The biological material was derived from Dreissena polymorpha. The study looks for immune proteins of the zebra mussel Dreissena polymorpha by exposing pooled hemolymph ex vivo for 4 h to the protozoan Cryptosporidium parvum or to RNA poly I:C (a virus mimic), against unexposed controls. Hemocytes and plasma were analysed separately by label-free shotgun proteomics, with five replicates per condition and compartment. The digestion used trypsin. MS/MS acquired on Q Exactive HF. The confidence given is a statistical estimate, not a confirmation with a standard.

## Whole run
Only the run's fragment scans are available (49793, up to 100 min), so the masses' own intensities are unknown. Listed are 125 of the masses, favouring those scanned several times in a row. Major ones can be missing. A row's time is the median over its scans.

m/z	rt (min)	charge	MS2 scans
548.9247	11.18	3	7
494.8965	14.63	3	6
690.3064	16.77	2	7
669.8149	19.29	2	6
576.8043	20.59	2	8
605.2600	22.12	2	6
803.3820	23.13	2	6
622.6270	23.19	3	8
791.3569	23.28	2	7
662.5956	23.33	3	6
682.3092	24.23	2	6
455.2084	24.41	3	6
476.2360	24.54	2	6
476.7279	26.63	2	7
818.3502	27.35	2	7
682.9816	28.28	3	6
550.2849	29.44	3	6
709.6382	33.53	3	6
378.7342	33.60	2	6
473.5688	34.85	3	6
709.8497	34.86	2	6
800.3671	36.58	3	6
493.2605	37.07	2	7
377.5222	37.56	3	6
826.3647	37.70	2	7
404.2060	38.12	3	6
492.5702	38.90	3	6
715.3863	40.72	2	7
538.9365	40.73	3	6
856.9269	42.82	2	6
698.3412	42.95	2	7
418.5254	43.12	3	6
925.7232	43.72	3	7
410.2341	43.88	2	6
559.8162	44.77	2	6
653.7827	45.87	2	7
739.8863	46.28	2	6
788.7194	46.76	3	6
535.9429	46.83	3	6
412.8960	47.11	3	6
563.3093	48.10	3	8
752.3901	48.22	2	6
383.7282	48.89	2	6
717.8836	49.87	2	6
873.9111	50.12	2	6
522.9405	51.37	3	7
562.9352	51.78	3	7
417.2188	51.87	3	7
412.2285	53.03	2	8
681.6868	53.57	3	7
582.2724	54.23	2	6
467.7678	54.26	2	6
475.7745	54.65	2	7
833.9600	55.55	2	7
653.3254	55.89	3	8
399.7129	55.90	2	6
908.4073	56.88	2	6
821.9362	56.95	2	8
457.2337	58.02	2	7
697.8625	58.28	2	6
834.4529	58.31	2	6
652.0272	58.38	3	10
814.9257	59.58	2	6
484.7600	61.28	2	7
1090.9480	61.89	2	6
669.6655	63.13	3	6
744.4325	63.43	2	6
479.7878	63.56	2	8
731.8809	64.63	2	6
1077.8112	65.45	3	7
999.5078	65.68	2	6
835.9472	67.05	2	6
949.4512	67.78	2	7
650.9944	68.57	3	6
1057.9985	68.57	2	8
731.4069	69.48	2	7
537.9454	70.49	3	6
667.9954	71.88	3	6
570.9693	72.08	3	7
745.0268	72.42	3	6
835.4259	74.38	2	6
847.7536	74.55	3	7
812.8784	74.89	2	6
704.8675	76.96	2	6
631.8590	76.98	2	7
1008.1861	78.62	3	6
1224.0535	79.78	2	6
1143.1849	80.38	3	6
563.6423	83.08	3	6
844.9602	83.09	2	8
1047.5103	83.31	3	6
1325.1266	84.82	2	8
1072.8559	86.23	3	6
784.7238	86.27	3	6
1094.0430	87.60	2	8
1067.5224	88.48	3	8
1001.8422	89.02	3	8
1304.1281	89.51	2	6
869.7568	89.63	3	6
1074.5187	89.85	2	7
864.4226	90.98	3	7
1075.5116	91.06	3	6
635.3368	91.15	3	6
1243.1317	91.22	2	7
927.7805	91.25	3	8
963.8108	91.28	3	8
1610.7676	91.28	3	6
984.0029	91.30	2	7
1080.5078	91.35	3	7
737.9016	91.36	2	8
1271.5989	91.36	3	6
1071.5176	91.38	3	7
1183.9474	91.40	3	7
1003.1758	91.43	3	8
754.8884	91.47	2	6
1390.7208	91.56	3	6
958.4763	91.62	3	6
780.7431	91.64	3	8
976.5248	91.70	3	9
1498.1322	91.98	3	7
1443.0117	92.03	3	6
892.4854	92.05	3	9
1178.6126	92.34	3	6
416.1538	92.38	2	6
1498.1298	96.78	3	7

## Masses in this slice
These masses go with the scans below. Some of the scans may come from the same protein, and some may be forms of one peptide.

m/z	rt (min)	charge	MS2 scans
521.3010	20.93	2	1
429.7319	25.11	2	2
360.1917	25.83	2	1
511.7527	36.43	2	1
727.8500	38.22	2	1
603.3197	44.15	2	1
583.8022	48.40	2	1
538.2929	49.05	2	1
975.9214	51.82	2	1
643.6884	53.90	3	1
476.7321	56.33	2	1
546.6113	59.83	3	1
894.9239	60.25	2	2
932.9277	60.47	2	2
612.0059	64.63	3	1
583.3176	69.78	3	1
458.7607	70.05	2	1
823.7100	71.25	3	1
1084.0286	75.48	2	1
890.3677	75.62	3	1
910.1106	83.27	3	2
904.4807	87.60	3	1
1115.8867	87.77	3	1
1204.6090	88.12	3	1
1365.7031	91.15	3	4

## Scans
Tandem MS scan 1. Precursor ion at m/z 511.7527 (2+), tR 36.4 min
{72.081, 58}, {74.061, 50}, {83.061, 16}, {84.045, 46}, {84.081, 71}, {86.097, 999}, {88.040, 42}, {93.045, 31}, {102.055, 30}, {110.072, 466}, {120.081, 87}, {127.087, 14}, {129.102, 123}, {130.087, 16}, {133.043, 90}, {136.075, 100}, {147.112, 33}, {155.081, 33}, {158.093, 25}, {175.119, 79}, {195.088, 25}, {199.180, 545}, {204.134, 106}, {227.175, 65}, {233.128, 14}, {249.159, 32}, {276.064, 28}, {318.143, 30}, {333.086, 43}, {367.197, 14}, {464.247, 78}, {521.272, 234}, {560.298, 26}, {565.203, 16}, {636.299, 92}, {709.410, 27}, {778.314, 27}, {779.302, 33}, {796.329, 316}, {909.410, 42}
Matches:
1) LIC[+57.0215]DGPYGK, firm
Protein: Macroglobulin domain-containing protein (DPMN_022705, A0A9D4SCJ8)
Peak annotations:
147.112,y1
204.134,y2
367.197,y3
464.247,y4
521.272,y5
636.299,y6
796.329,y7
909.410,y8
227.175,b2
129.102,y1-H2O
130.087,y1-NH3
778.314,y7-H2O
779.302,y7-NH3
199.180,a2
127.087,internal GP-CO
155.081,internal GP
276.064,internal C[+57.0215]D
318.143,internal GPY
333.086,internal C[+57.0215]DG
84.081,immonium K-NH3
86.097,immonium L/I
88.040,immonium D
133.043,immonium C(cam)
136.075,immonium Y

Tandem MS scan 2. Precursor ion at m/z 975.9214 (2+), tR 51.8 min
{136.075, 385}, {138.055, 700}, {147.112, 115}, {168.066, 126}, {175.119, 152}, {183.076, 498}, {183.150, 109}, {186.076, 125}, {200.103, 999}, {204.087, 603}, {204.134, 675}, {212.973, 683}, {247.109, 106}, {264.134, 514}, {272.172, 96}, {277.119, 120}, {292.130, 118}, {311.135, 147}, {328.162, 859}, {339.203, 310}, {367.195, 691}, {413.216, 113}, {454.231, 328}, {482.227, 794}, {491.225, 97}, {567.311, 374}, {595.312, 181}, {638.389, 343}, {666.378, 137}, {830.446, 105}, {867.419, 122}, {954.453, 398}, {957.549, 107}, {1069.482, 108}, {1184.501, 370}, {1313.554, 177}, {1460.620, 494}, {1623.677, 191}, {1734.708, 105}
Matches:
1) AQQYFEDDSGSQIDYGK, firm
Protein: Phosphatidylinositol-glycan-specific phospholipase D (DPMN_177083, A0A9D4E841)
Peak annotations:
147.112,y1
204.134,y2
367.195,y3
482.227,y4
595.312,y5
867.419,y8
954.453,y9
1069.482,y10
1184.501,y11
1313.554,y12
1460.620,y13
1623.677,y14
200.103,b2
328.162,b3
491.225,b4
1734.708,y15-NH3
183.076,b2-NH3
311.135,b3-NH3
264.134,internal QY-CO
277.119,internal FE
292.130,internal QY
136.075,immonium Y

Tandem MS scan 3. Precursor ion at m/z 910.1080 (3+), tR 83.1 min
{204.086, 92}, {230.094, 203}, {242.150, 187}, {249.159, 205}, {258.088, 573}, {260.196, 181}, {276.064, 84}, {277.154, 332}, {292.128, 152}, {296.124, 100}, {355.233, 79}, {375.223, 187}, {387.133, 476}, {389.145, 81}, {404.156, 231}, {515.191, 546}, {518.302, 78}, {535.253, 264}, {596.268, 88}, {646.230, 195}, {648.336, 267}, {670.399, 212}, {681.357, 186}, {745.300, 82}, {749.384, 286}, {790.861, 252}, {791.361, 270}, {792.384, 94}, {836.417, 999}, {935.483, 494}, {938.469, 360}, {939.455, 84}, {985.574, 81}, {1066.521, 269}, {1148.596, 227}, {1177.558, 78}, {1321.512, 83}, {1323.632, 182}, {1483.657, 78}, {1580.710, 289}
Matches:
1) YLLQYQEPIPC[+57.0215]EQMVSTLC[+57.0215]DLK, firm
Protein: Proteasome subunit alpha type (DPMN_111490, A0A9D4KEQ4)
Peak annotations:
260.196,y2
375.223,y3
535.253,y4
648.336,y5
749.384,y6
836.417,y7
935.483,y8
1066.521,y9
1323.632,y11
1483.657,y12
1580.710,y13
790.861,y13²⁺
277.154,b2
681.357,b5
1148.596,b9
1177.558,y10-NH3
792.384,b6-NH3
249.159,a2
230.094,internal PC[+57.0215]-CO
242.150,internal LQ
258.088,internal PC[+57.0215]
276.064,internal C[+57.0215]D
292.128,internal QY
355.233,internal LLQ
387.133,internal PC[+57.0215]E
389.145,internal EQM
515.191,internal PC[+57.0215]EQ
646.230,internal PC[+57.0215]EQM
745.300,internal PC[+57.0215]EQMV
791.361,y13²⁺+i

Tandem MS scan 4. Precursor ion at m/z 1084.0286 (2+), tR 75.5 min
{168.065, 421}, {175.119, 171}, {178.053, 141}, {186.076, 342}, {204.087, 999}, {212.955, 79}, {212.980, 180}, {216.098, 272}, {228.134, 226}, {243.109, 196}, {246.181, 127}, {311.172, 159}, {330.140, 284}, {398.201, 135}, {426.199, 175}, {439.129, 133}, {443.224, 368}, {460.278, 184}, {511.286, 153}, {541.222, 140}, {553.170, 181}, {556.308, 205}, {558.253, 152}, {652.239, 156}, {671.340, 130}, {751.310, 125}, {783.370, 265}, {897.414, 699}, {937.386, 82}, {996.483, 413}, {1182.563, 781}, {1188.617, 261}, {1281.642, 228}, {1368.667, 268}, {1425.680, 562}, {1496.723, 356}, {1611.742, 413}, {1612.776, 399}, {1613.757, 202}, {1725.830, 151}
Matches:
1) ISQNLDAGSVWVNC[+57.0215]YDVVK, firm
Protein: Aldehyde dehydrogenase domain-containing protein (DPMN_112448, A0A9D4QQN1)
Peak annotations:
246.181,y2
460.278,y4
783.370,y6
897.414,y7
996.483,y8
1182.563,y9
1281.642,y10
1368.667,y11
1425.680,y12
1496.723,y13
1611.742,y14
443.224,b4
556.308,b5
671.340,b6
311.172,b3-H2O
426.199,b4-NH3
216.098,internal SQ
228.134,internal NL
243.109,internal QN
330.140,internal SQN
439.129,internal C[+57.0215]YD
553.170,internal NC[+57.0215]YD

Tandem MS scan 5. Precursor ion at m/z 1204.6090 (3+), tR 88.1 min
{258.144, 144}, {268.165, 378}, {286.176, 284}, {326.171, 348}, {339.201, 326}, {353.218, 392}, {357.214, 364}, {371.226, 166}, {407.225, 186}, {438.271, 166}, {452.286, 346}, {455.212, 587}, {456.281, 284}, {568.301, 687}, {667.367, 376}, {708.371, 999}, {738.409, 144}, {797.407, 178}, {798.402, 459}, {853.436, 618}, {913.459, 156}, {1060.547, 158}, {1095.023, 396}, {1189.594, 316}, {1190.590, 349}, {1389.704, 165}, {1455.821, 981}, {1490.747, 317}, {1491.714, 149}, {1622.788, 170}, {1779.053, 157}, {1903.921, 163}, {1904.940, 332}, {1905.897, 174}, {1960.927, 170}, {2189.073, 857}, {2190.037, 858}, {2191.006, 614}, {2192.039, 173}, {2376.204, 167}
Matches:
1) VVSIGIPVEELVADPMGPGGAMTSLEFC[+57.0215]GGTHLLR isolated at M+2, good
Protein: Alanine--tRNA ligase (DPMN_169393, A0A9D4DV47)
Peak annotations:
913.459,y8
1060.547,y9
1189.594,y10
1389.704,y12
1490.747,y13
1903.921,y18
1960.927,y19
2189.073,y21
1095.023,y21²⁺
286.176,b3
456.281,b5
268.165,b3-H2O
438.271,b5-H2O
258.144,internal SIG
326.171,internal PVE
357.214,internal VSIG
455.212,internal PVEE
568.301,internal PVEEL
667.367,internal PVEELV
1190.590,y10+i
1904.940,y18+i

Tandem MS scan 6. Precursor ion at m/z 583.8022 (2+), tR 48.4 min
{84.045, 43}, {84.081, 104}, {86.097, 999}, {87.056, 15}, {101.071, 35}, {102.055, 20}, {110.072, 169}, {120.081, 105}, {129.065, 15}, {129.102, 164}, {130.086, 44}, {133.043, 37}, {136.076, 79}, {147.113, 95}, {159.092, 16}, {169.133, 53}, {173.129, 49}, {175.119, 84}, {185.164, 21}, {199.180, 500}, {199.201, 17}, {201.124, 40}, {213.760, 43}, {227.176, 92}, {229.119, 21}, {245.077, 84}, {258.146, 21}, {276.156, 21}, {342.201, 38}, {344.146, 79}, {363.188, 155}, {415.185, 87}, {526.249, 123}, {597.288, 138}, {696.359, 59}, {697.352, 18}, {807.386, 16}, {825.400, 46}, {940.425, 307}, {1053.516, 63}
Matches:
1) LLDEVAYSEK, firm
Protein: Proteasome subunit alpha type (DPMN_111490, A0A9D4KEQ4)
Peak annotations:
147.113,y1
276.156,y2
363.188,y3
526.249,y4
597.288,y5
696.359,y6
825.400,y7
940.425,y8
1053.516,y9
227.176,b2
342.201,b3
129.102,y1-H2O
130.086,y1-NH3
258.146,y2-H2O
807.386,y7-H2O
199.180,a2
201.124,internal LD-CO
229.119,internal LD
245.077,internal DE
344.146,internal DEV
415.185,internal DEVA
84.045,immonium E-H2O
84.081,immonium K-NH3
86.097,immonium L/I
102.055,immonium E
136.076,immonium Y

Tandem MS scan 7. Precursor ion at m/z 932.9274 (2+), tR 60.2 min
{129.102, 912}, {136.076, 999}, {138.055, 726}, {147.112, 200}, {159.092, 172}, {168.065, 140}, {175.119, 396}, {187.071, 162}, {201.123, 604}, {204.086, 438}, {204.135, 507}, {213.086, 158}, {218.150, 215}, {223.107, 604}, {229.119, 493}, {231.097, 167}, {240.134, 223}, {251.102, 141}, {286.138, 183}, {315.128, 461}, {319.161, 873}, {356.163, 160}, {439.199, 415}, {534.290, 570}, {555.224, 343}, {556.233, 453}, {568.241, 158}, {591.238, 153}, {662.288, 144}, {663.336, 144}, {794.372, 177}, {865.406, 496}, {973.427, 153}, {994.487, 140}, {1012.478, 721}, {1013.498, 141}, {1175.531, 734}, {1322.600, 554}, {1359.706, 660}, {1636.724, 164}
Matches:
1) VEGEQFYFAMESKN[+0.9840]GK, firm
Protein: Uncharacterized protein (DPMN_154696, A0A9D4JAM8)
Peak annotations:
147.112,y1
204.135,y2
319.161,y3
534.290,y5
663.336,y6
794.372,y7
865.406,y8
1012.478,y9
1175.531,y10
1322.600,y11
1636.724,y14
229.119,b2
286.138,b3
129.102,y1-H2O
201.123,a2
187.071,internal EG
315.128,internal GEQ
439.199,internal QFY
568.241,internal EQFY
136.076,immonium Y

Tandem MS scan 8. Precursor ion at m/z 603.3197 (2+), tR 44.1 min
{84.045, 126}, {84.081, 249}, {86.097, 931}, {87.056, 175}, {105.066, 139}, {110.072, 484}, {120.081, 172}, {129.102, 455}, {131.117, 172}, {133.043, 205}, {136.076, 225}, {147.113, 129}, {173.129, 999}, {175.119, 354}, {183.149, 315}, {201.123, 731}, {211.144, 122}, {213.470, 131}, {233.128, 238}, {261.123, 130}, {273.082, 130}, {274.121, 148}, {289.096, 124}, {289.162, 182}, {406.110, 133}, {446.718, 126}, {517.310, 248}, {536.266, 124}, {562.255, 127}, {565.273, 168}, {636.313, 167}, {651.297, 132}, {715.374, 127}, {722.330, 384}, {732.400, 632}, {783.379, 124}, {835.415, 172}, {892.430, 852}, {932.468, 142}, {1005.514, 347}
Matches:
1) SLLC[+57.0215]QSGTIAR, firm
Protein: GST N-terminal domain-containing protein (DPMN_005030, A0A9D4MRC7)
Peak annotations:
175.119,y1
517.310,y5
732.400,y7
892.430,y8
446.718,y8²⁺
1005.514,y9
201.123,b2
715.374,y7-NH3
173.129,a2
274.121,internal LC[+57.0215]
289.096,internal C[+57.0215]Q
84.045,immonium Q-NH3
86.097,immonium L/I
133.043,immonium C(cam)

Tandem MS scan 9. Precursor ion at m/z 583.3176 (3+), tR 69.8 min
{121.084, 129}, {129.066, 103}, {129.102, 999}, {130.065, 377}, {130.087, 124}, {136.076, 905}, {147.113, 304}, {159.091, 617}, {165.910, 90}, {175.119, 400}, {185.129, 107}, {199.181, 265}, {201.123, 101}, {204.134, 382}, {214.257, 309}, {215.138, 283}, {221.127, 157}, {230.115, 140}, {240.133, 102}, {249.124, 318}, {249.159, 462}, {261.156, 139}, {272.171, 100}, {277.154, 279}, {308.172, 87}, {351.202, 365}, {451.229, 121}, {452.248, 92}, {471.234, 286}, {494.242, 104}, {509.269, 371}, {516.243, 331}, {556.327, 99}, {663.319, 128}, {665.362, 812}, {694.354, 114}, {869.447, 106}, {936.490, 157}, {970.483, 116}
Matches:
1) IGHYIIGDTLGVGTFGK, firm
Protein: non-specific serine/threonine protein kinase (DPMN_030480, A0A9D4LZ37)
Peak annotations:
147.113,y1
204.134,y2
351.202,y3
452.248,y4
509.269,y5
665.362,y7
308.172,b3
471.234,b4
869.447,b8
970.483,b9
129.102,y1-H2O
130.087,y1-NH3
136.076,immonium Y

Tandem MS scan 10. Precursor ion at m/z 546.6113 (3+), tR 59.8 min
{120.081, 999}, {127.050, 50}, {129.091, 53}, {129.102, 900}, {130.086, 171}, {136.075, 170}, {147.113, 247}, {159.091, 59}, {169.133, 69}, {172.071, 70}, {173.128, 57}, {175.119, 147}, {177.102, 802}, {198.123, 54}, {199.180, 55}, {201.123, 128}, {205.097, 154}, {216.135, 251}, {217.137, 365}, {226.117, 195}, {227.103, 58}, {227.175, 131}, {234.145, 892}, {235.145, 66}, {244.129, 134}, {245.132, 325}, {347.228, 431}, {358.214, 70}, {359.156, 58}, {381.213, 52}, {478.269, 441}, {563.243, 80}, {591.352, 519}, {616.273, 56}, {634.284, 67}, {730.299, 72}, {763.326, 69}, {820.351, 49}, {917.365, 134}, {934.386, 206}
Matches:
1) GFDKDAEGNILMISK, firm
Protein: Glycerol-3-phosphate dehydrogenase [NAD(+)] (DPMN_078870, A0A9D3YR99)
Peak annotations:
147.113,y1
234.145,y2
347.228,y3
478.269,y4
591.352,y5
205.097,b2
563.243,b5
634.284,b6
763.326,b7
820.351,b8
934.386,b9
129.102,y1-H2O
130.086,y1-NH3
216.135,y2-H2O
616.273,b6-H2O
917.365,b9-NH3
177.102,a2
172.071,internal GN
173.128,internal IS-CO
199.180,internal IL-CO
201.123,internal IS
217.137,internal LM-CO
227.175,internal IL
244.129,internal DK
245.132,internal LM
358.214,internal ILM
359.156,internal DKD
120.081,immonium F

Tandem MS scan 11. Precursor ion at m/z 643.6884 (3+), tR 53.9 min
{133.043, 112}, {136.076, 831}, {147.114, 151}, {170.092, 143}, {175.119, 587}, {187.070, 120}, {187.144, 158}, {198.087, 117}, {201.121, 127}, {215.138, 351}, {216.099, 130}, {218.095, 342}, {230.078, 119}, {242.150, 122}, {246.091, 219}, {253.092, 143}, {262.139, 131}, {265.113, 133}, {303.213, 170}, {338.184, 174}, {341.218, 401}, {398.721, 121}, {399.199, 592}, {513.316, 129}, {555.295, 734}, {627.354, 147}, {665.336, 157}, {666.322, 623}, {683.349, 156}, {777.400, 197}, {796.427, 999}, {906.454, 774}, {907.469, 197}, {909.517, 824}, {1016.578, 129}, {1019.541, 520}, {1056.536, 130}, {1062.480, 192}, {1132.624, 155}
Matches:
1) KVVTYEGELLLQGVHDK isolated at M+1, firm
Protein: Costars domain-containing protein (DPMN_127654, A0A9D4GY55)
Peak annotations:
147.114,y1
262.139,y2
399.199,y3
555.295,y5
683.349,y6
796.427,y7
398.721,y7²⁺
909.517,y8
777.400,b7
906.454,b8
1019.541,b9
1132.624,b10
665.336,y6-H2O
666.322,y6-NH3
187.070,internal EG
242.150,internal LQ
253.092,internal HD
136.076,immonium Y

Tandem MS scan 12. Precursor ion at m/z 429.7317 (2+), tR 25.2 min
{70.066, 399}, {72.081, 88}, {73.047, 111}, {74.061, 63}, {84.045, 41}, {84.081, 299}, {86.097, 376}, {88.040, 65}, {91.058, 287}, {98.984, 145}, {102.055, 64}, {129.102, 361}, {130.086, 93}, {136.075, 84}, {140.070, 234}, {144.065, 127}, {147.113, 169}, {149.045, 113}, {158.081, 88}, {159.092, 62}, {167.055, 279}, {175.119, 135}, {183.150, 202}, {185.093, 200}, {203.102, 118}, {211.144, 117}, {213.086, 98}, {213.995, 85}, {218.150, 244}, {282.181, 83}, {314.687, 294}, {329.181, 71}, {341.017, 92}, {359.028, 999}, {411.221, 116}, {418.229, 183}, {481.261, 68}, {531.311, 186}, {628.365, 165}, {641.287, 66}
Matches:
1) ETPLAEAK, good
Protein: Alanine--tRNA ligase (DPMN_169393, A0A9D4DV47)
Peak annotations:
147.113,y1
218.150,y2
418.229,y4
531.311,y5
628.365,y6
314.687,y6²⁺
129.102,y1-H2O
130.086,y1-NH3
329.181,y3-H2O
213.086,b2-H2O
102.055,a1
203.102,a2
282.181,internal PLA
411.221,internal PLAE
70.066,immonium P
74.061,immonium T
84.045,immonium E-H2O
84.081,immonium K-NH3
86.097,immonium L/I

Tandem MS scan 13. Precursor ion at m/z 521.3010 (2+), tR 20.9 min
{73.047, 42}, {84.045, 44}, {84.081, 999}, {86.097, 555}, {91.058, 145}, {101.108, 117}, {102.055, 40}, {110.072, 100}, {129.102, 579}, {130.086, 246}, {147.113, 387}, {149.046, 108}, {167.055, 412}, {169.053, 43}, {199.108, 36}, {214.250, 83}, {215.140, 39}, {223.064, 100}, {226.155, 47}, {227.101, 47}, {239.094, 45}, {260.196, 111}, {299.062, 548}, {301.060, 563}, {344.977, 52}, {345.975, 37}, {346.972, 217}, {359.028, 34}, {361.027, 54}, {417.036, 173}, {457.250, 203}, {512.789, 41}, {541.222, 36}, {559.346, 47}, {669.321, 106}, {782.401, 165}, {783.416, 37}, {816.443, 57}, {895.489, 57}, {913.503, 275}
Matches:
1) KPEQGELLK, firm
Protein: Glycerol-3-phosphate dehydrogenase [NAD(+)] (DPMN_078870, A0A9D3YR99)
Peak annotations:
147.113,y1
260.196,y2
559.346,y5
816.443,y7
913.503,y8
457.250,y8²⁺
226.155,b2
669.321,b6
782.401,b7
895.489,b8
129.102,y1-H2O
130.086,y1-NH3
101.108,a1
512.789,parent-NH3²⁺
541.222,internal PEQGE
84.045,immonium E-H2O
84.081,immonium K-NH3
86.097,immonium L/I
102.055,immonium E

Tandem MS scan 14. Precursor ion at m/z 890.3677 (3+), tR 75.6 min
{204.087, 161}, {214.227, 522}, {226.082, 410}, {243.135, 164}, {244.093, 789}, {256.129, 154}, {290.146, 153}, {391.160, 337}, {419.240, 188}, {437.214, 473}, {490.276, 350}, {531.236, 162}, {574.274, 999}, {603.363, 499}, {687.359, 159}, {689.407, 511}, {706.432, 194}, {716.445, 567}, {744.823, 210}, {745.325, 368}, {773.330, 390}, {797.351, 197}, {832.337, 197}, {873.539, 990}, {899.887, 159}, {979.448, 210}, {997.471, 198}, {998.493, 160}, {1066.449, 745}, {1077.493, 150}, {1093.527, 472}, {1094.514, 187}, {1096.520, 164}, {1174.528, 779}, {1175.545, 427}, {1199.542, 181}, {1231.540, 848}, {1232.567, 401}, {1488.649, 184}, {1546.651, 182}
Matches:
1) ENFWEMGETGPC[+57.0215]GPC[+57.0215]TEIHFDR, firm
Protein: Alanine--tRNA ligase (DPMN_169393, A0A9D4DV47)
Peak annotations:
290.146,y2
437.214,y3
574.274,y4
687.359,y5
1077.493,y8
1174.528,y9
1231.540,y10
1488.649,y12
744.823,y12²⁺
773.330,y13²⁺
244.093,b2
391.160,b3
226.082,b2-H2O
243.135,internal EI
256.129,internal TGP
745.325,y12²⁺+i

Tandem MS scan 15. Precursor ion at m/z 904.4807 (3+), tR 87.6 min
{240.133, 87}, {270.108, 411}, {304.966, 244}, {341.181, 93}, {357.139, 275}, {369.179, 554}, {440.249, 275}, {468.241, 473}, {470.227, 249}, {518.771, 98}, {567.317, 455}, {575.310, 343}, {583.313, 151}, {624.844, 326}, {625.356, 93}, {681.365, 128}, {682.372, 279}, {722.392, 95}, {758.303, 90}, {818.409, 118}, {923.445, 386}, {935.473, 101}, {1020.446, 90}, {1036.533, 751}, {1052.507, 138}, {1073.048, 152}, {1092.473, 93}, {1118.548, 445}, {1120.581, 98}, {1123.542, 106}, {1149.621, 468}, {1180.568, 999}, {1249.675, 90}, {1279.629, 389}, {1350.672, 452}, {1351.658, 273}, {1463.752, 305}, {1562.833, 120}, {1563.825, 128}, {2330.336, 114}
Matches:
1) VPGDVVPGSDIIVLAVGAYAHEEYLK, fair
2) PVGDVVPGSDIIVLAVGAYAHEEYLK, speculative
The peaks leave doubt about the order of one residue pair.
Protein: Opine dehydrogenase domain-containing protein (DPMN_082566, A0A9D4BGY0), if the peptide is right
Peak annotations under the best match:
341.181,y5²⁺
818.409,y6
1052.507,y8
1123.542,y9
1180.568,y10
1279.629,y11
1350.672,y12
1463.752,y13
1562.833,y14
1073.048,y20²⁺
369.179,b4
468.241,b5
567.317,b6
923.445,b10
1036.533,b11
1149.621,b12
440.249,a5
270.108,internal PGD
357.139,internal PGSD
470.227,internal PGSDI
583.313,internal PGSDII
1563.825,y14+i

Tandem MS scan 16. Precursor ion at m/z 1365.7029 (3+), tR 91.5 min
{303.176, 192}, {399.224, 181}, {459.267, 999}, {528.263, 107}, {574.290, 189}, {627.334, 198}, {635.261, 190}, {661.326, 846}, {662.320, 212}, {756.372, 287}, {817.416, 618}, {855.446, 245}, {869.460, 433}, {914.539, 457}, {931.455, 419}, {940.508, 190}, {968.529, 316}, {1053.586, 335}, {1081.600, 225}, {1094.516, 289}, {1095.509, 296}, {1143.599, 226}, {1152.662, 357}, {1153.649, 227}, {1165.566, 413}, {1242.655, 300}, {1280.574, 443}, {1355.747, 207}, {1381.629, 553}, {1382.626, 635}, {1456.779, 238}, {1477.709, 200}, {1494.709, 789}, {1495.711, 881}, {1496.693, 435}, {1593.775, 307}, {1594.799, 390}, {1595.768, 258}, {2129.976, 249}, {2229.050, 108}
Matches: none found

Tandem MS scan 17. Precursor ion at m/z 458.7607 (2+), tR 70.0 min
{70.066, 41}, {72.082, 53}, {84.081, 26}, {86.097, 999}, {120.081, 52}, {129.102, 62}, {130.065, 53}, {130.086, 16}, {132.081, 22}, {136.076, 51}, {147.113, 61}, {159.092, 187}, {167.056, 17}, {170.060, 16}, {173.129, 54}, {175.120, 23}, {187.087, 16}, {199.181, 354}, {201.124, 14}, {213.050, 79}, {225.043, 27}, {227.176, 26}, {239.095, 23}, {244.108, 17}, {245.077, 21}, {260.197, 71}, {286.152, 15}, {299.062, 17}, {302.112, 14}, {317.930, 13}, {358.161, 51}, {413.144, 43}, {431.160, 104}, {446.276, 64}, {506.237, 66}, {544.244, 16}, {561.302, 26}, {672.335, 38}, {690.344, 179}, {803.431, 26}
Matches:
1) LIEDWLK, firm
Protein: Glycerol-3-phosphate dehydrogenase [NAD(+)] (DPMN_078870, A0A9D3YR99)
Peak annotations:
147.113,y1
260.197,y2
446.276,y3
561.302,y4
690.344,y5
803.431,y6
227.176,b2
129.102,y1-H2O
130.086,y1-NH3
672.335,y5-H2O
199.181,a2
245.077,internal ED
302.112,internal DW
358.161,internal IED
413.144,internal EDW-H2O
431.160,internal EDW
544.244,internal IEDW
84.081,immonium K-NH3
86.097,immonium L/I
159.092,immonium W

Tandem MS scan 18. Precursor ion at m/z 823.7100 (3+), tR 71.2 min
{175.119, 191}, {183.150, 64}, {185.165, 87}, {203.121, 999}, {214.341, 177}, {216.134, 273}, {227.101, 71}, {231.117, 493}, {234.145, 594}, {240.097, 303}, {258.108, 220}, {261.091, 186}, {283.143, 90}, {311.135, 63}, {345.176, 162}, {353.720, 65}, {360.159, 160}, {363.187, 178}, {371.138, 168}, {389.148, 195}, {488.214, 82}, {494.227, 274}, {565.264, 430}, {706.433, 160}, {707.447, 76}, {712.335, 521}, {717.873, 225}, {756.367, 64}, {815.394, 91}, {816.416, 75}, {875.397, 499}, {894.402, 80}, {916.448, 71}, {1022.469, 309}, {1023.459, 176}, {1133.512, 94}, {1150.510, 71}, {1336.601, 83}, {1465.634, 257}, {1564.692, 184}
Matches:
1) VMEQMASKVEGEQFYFAMESK, firm
Protein: Uncharacterized protein (DPMN_154696, A0A9D4JAM8)
Peak annotations:
234.145,y2
363.187,y3
494.227,y4
565.264,y5
712.335,y6
875.397,y7
1022.469,y8
1150.510,y9
1336.601,y11
1465.634,y12
1564.692,y13
231.117,b2
360.159,b3
488.214,b4
1133.512,b10
216.134,y2-H2O
345.176,y3-H2O
203.121,a2
240.097,internal EQ-H2O
258.108,internal EQ
261.091,internal ME
371.138,internal MEQ-H2O
389.148,internal MEQ

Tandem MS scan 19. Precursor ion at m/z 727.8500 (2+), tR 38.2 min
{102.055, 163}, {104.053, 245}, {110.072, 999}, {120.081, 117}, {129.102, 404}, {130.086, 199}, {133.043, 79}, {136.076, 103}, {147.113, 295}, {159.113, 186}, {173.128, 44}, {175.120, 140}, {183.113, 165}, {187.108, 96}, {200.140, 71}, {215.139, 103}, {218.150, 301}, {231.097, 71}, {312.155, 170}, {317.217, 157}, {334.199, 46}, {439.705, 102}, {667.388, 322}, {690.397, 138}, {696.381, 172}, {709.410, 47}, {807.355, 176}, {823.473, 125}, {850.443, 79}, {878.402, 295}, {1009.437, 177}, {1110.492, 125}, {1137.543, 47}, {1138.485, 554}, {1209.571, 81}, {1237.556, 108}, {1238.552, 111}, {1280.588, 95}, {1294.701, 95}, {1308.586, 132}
Matches:
1) SREAYAEAMEVAK, firm
Protein: 14-3-3 domain-containing protein (DPMN_187485, A0A9D4I938)
Peak annotations:
147.113,y1
218.150,y2
317.217,y3
807.355,b7
878.402,b8
439.705,b8²⁺
1009.437,b9
1138.485,b10
1237.556,b11
1308.586,b12
129.102,y1-H2O
130.086,y1-NH3
200.140,y2-H2O
1110.492,a10
1280.588,a12
102.055,immonium E
104.053,immonium M
136.076,immonium Y
1238.552,b11+i

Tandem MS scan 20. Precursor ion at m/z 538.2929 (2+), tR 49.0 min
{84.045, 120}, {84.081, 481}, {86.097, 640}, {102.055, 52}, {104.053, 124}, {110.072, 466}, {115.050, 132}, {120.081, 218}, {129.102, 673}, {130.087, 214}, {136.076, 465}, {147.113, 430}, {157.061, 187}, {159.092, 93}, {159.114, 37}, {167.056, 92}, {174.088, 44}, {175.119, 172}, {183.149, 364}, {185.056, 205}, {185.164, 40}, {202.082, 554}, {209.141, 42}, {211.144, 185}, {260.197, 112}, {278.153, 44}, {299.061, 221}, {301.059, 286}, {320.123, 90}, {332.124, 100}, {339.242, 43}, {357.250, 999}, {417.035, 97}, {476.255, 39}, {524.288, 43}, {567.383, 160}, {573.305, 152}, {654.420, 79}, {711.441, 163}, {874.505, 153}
Matches:
1) SNYGSPIPLK, firm
Protein: Proteasome subunit alpha type (DPMN_084568, A0A9D3YB09)
Peak annotations:
147.113,y1
260.197,y2
357.250,y3
567.383,y5
654.420,y6
711.441,y7
874.505,y8
202.082,b2
129.102,y1-H2O
130.087,y1-NH3
185.056,b2-NH3
174.088,a2
183.149,internal PI-CO
211.144,internal PI
84.081,immonium K-NH3
86.097,immonium L/I
136.076,immonium Y

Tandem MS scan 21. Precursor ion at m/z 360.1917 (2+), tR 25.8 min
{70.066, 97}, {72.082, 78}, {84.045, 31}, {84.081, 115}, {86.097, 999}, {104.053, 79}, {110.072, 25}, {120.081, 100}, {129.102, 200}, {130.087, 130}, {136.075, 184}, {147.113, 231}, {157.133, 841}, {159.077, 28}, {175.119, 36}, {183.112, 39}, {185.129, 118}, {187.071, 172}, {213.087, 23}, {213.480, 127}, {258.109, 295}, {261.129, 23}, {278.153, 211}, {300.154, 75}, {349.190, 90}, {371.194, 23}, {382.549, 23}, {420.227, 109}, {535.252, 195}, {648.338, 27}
Matches:
1) ALDAAMK, firm
Protein: Alanine--tRNA ligase (DPMN_169393, A0A9D4DV47)
Peak annotations:
147.113,y1
278.153,y2
349.190,y3
420.227,y4
535.252,y5
648.338,y6
185.129,b2
300.154,b3
371.194,b4
129.102,y1-H2O
130.087,y1-NH3
261.129,y2-NH3
157.133,a2
159.077,internal DA-CO
187.071,internal DA
258.109,internal DAA
84.081,immonium K-NH3
86.097,immonium L/I
104.053,immonium M

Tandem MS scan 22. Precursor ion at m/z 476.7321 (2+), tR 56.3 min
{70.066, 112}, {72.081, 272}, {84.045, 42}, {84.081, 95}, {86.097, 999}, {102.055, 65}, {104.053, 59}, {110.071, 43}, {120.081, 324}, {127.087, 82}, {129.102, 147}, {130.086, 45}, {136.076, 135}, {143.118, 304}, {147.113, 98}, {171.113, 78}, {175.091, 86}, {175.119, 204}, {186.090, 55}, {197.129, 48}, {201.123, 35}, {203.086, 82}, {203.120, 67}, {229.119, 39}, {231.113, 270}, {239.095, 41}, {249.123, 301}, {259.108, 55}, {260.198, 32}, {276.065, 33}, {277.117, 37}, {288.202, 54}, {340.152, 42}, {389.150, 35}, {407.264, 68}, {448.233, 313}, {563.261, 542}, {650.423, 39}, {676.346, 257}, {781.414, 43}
Matches:
1) EFIDC[+57.0215]LR, firm
Protein: Glycerol-3-phosphate dehydrogenase [NAD(+)] (DPMN_078870, A0A9D3YR99)
Peak annotations:
175.119,y1
288.202,y2
448.233,y3
563.261,y4
676.346,y5
277.117,b2
259.108,b2-H2O
102.055,a1
249.123,a2
201.123,internal ID-CO
229.119,internal ID
276.065,internal DC[+57.0215]
389.150,internal IDC[+57.0215]
84.045,immonium E-H2O
86.097,immonium L/I
120.081,immonium F

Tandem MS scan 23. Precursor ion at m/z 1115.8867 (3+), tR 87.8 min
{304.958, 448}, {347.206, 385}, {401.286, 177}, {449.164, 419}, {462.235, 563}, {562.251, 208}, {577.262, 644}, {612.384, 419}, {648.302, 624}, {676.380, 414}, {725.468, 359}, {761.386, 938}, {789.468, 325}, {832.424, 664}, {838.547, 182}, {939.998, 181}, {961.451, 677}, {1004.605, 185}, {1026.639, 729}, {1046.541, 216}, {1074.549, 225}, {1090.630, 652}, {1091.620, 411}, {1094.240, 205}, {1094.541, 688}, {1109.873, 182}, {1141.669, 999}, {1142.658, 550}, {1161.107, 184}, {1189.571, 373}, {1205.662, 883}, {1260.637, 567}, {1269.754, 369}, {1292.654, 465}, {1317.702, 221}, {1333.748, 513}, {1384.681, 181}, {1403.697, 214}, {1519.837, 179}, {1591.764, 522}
Matches:
1) KAFDDAIAELDTLNEDSYKDSTLIM[+15.9949]QLLR isolated at M+1, fair
2) KAFDDAIAELDTLN[+0.9840]EDSYKDSTLIM[+15.9949]QLLR, speculative
A deamidated peptide is hard to tell from a heavier isotope of the unmodified one.
Protein: 14-3-3 domain-containing protein (DPMN_187485, A0A9D4I938)
Peak annotations under the best match:
401.286,y3
676.380,y5
789.468,y6
1090.630,y9
1205.662,y10
1333.748,y11
1292.654,y22²⁺
1384.681,y24²⁺
347.206,b3
462.235,b4
577.262,b5
648.302,b6
761.386,b7
832.424,b8
961.451,b9
1074.549,b10
1189.571,b11
1403.697,b13
612.384,y5-CH4SO
725.468,y6-CH4SO
838.547,y7-CH4SO
1269.754,y11-CH4SO
1109.873,parent-NH3³⁺
449.164,internal AFDD

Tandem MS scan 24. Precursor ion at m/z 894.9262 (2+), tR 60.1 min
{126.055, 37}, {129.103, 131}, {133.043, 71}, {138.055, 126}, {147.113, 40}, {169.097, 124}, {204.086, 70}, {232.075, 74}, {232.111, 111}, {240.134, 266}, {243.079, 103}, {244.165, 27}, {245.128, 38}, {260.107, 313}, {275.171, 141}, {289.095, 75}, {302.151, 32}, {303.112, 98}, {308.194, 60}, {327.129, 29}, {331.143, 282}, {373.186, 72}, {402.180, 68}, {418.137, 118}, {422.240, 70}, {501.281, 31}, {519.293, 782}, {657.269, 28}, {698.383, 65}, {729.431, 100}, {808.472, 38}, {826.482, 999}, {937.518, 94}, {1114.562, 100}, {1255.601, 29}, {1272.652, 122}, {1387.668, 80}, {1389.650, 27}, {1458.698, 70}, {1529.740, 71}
Matches:
1) VC[+57.0215]AADGTC[+57.0215]QPPLPFGAK, firm
Protein: Uncharacterized protein (DPMN_124594, A0A9D4GTP5)
Peak annotations:
147.113,y1
275.171,y3
422.240,y4
519.293,y5
729.431,y7
826.482,y8
1114.562,y10
1272.652,y12
1387.668,y13
1458.698,y14
1529.740,y15
260.107,b2
331.143,b3
402.180,b4
129.103,y1-H2O
937.518,y9-NH3
1255.601,y12-NH3
657.269,b7-H2O
232.111,a2
232.075,internal C[+57.0215]A
245.128,internal PF
289.095,internal C[+57.0215]Q
302.151,internal PFG
303.112,internal C[+57.0215]AA
308.194,internal PPL
373.186,internal PFGA
418.137,internal C[+57.0215]AAD
133.043,immonium C(cam)

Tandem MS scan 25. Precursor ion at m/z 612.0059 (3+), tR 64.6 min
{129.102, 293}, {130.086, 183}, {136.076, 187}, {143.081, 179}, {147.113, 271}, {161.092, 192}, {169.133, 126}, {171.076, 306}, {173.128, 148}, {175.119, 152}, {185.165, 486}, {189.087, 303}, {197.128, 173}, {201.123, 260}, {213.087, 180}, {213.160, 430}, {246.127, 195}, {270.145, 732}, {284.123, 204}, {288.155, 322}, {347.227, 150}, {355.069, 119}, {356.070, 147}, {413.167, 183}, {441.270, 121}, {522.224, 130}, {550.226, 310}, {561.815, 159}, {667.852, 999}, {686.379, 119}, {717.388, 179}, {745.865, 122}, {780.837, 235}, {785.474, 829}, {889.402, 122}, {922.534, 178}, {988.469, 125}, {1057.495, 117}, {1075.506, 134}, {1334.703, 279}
Matches:
1) STVIVPDAEHPLEVSIK, firm
Protein: Macroglobulin domain-containing protein (DPMN_022705, A0A9D4SCJ8)
Peak annotations:
147.113,y1
347.227,y3
785.474,y7
922.534,y8
561.815,y10²⁺
1334.703,y12
667.852,y12²⁺
717.388,y13²⁺
189.087,b2
288.155,b3
129.102,y1-H2O
130.086,y1-NH3
171.076,b2-H2O
270.145,b3-H2O
161.092,a2
169.133,internal VP-CO
173.128,internal TV-CO
185.165,internal VI-CO
197.128,internal VP
201.123,internal TV
213.087,internal PD
213.160,internal VI
284.123,internal PDA
413.167,internal PDAE
550.226,internal PDAEH

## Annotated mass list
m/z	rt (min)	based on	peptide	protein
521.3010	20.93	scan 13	KPEQGELLK	Glycerol-3-phosphate dehydrogenase [NAD(+)] (A0A9D3YR99)
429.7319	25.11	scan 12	ETPLAEAK	Alanine--tRNA ligase (A0A9D4DV47)
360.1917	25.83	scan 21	ALDAAMK	Alanine--tRNA ligase (A0A9D4DV47)
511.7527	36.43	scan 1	LIC[+57.0215]DGPYGK	Macroglobulin domain-containing protein (A0A9D4SCJ8)
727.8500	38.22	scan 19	SREAYAEAMEVAK	14-3-3 domain-containing protein (A0A9D4I938)
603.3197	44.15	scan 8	SLLC[+57.0215]QSGTIAR	GST N-terminal domain-containing protein (A0A9D4MRC7)
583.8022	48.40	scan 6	LLDEVAYSEK	Proteasome subunit alpha type (A0A9D4KEQ4)
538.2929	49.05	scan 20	SNYGSPIPLK	Proteasome subunit alpha type (A0A9D3YB09)
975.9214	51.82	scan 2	AQQYFEDDSGSQIDYGK	Phosphatidylinositol-glycan-specific phospholipase D (A0A9D4E841)
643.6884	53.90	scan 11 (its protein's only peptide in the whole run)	KVVTYEGELLLQGVHDK isolated at M+1	Costars domain-containing protein (A0A9D4GY55) (rests on one peptide)
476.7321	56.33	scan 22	EFIDC[+57.0215]LR	Glycerol-3-phosphate dehydrogenase [NAD(+)] (A0A9D3YR99)
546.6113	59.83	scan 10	GFDKDAEGNILMISK	Glycerol-3-phosphate dehydrogenase [NAD(+)] (A0A9D3YR99)
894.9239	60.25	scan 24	VC[+57.0215]AADGTC[+57.0215]QPPLPFGAK	Uncharacterized protein (A0A9D4GTP5)
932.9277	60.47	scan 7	VEGEQFYFAMESKN[+0.9840]GK	Uncharacterized protein (A0A9D4JAM8)
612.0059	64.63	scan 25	STVIVPDAEHPLEVSIK	Macroglobulin domain-containing protein (A0A9D4SCJ8)
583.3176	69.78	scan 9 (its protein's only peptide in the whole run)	IGHYIIGDTLGVGTFGK	non-specific serine/threonine protein kinase (A0A9D4LZ37) (rests on one peptide)
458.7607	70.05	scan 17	LIEDWLK	Glycerol-3-phosphate dehydrogenase [NAD(+)] (A0A9D3YR99)
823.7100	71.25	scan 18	VMEQMASKVEGEQFYFAMESK	Uncharacterized protein (A0A9D4JAM8)
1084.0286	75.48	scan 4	ISQNLDAGSVWVNC[+57.0215]YDVVK	Aldehyde dehydrogenase domain-containing protein (A0A9D4QQN1)
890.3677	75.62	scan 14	ENFWEMGETGPC[+57.0215]GPC[+57.0215]TEIHFDR	Alanine--tRNA ligase (A0A9D4DV47)
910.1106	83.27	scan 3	YLLQYQEPIPC[+57.0215]EQMVSTLC[+57.0215]DLK	Proteasome subunit alpha type (A0A9D4KEQ4)
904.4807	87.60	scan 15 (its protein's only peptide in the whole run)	VPGDVVPGSDIIVLAVGAYAHEEYLK (uncertain)	Opine dehydrogenase domain-containing protein (A0A9D4BGY0), if the peptide is right (rests on one peptide)
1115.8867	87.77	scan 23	KAFDDAIAELDTLNEDSYKDSTLIM[+15.9949]QLLR isolated at M+1 (uncertain)	14-3-3 domain-containing protein (A0A9D4I938)
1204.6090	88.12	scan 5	VVSIGIPVEELVADPMGPGGAMTSLEFC[+57.0215]GGTHLLR isolated at M+2	Alanine--tRNA ligase (A0A9D4DV47)
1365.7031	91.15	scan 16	unknown	-

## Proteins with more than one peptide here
- Scans 1 and 25: 2 peptides of Macroglobulin domain-containing protein (DPMN_022705, A0A9D4SCJ8). These scans cover residues 62-78 and 94-102 of its 244 residues.
- Scans 3 and 6: 2 peptides of Proteasome subunit alpha type (DPMN_111490, A0A9D4KEQ4). These scans cover residues 55-64 and 97-118 of its 125 residues.
- Scans 5, 12, 14 and 21: 4 peptides of Alanine--tRNA ligase (DPMN_169393, A0A9D4DV47). These scans cover residues 13-34, 507-514, 533-567 and 711-717 of its 805 residues.
- Scans 7 and 18: 2 peptides of Uncharacterized protein (DPMN_154696, A0A9D4JAM8). These scans cover residues 29-52 of its 56 residues.
- Scans 10, 13, 17 and 22: 4 peptides of Glycerol-3-phosphate dehydrogenase [NAD(+)] (DPMN_078870, A0A9D3YR99). These scans cover residues 122-143, 172-180 and 338-344 of its 350 residues.
- Scans 19 and 23: 2 peptides of 14-3-3 domain-containing protein (DPMN_187485, A0A9D4I938). These scans cover residues 155-167 and 203-231 of its 251 residues.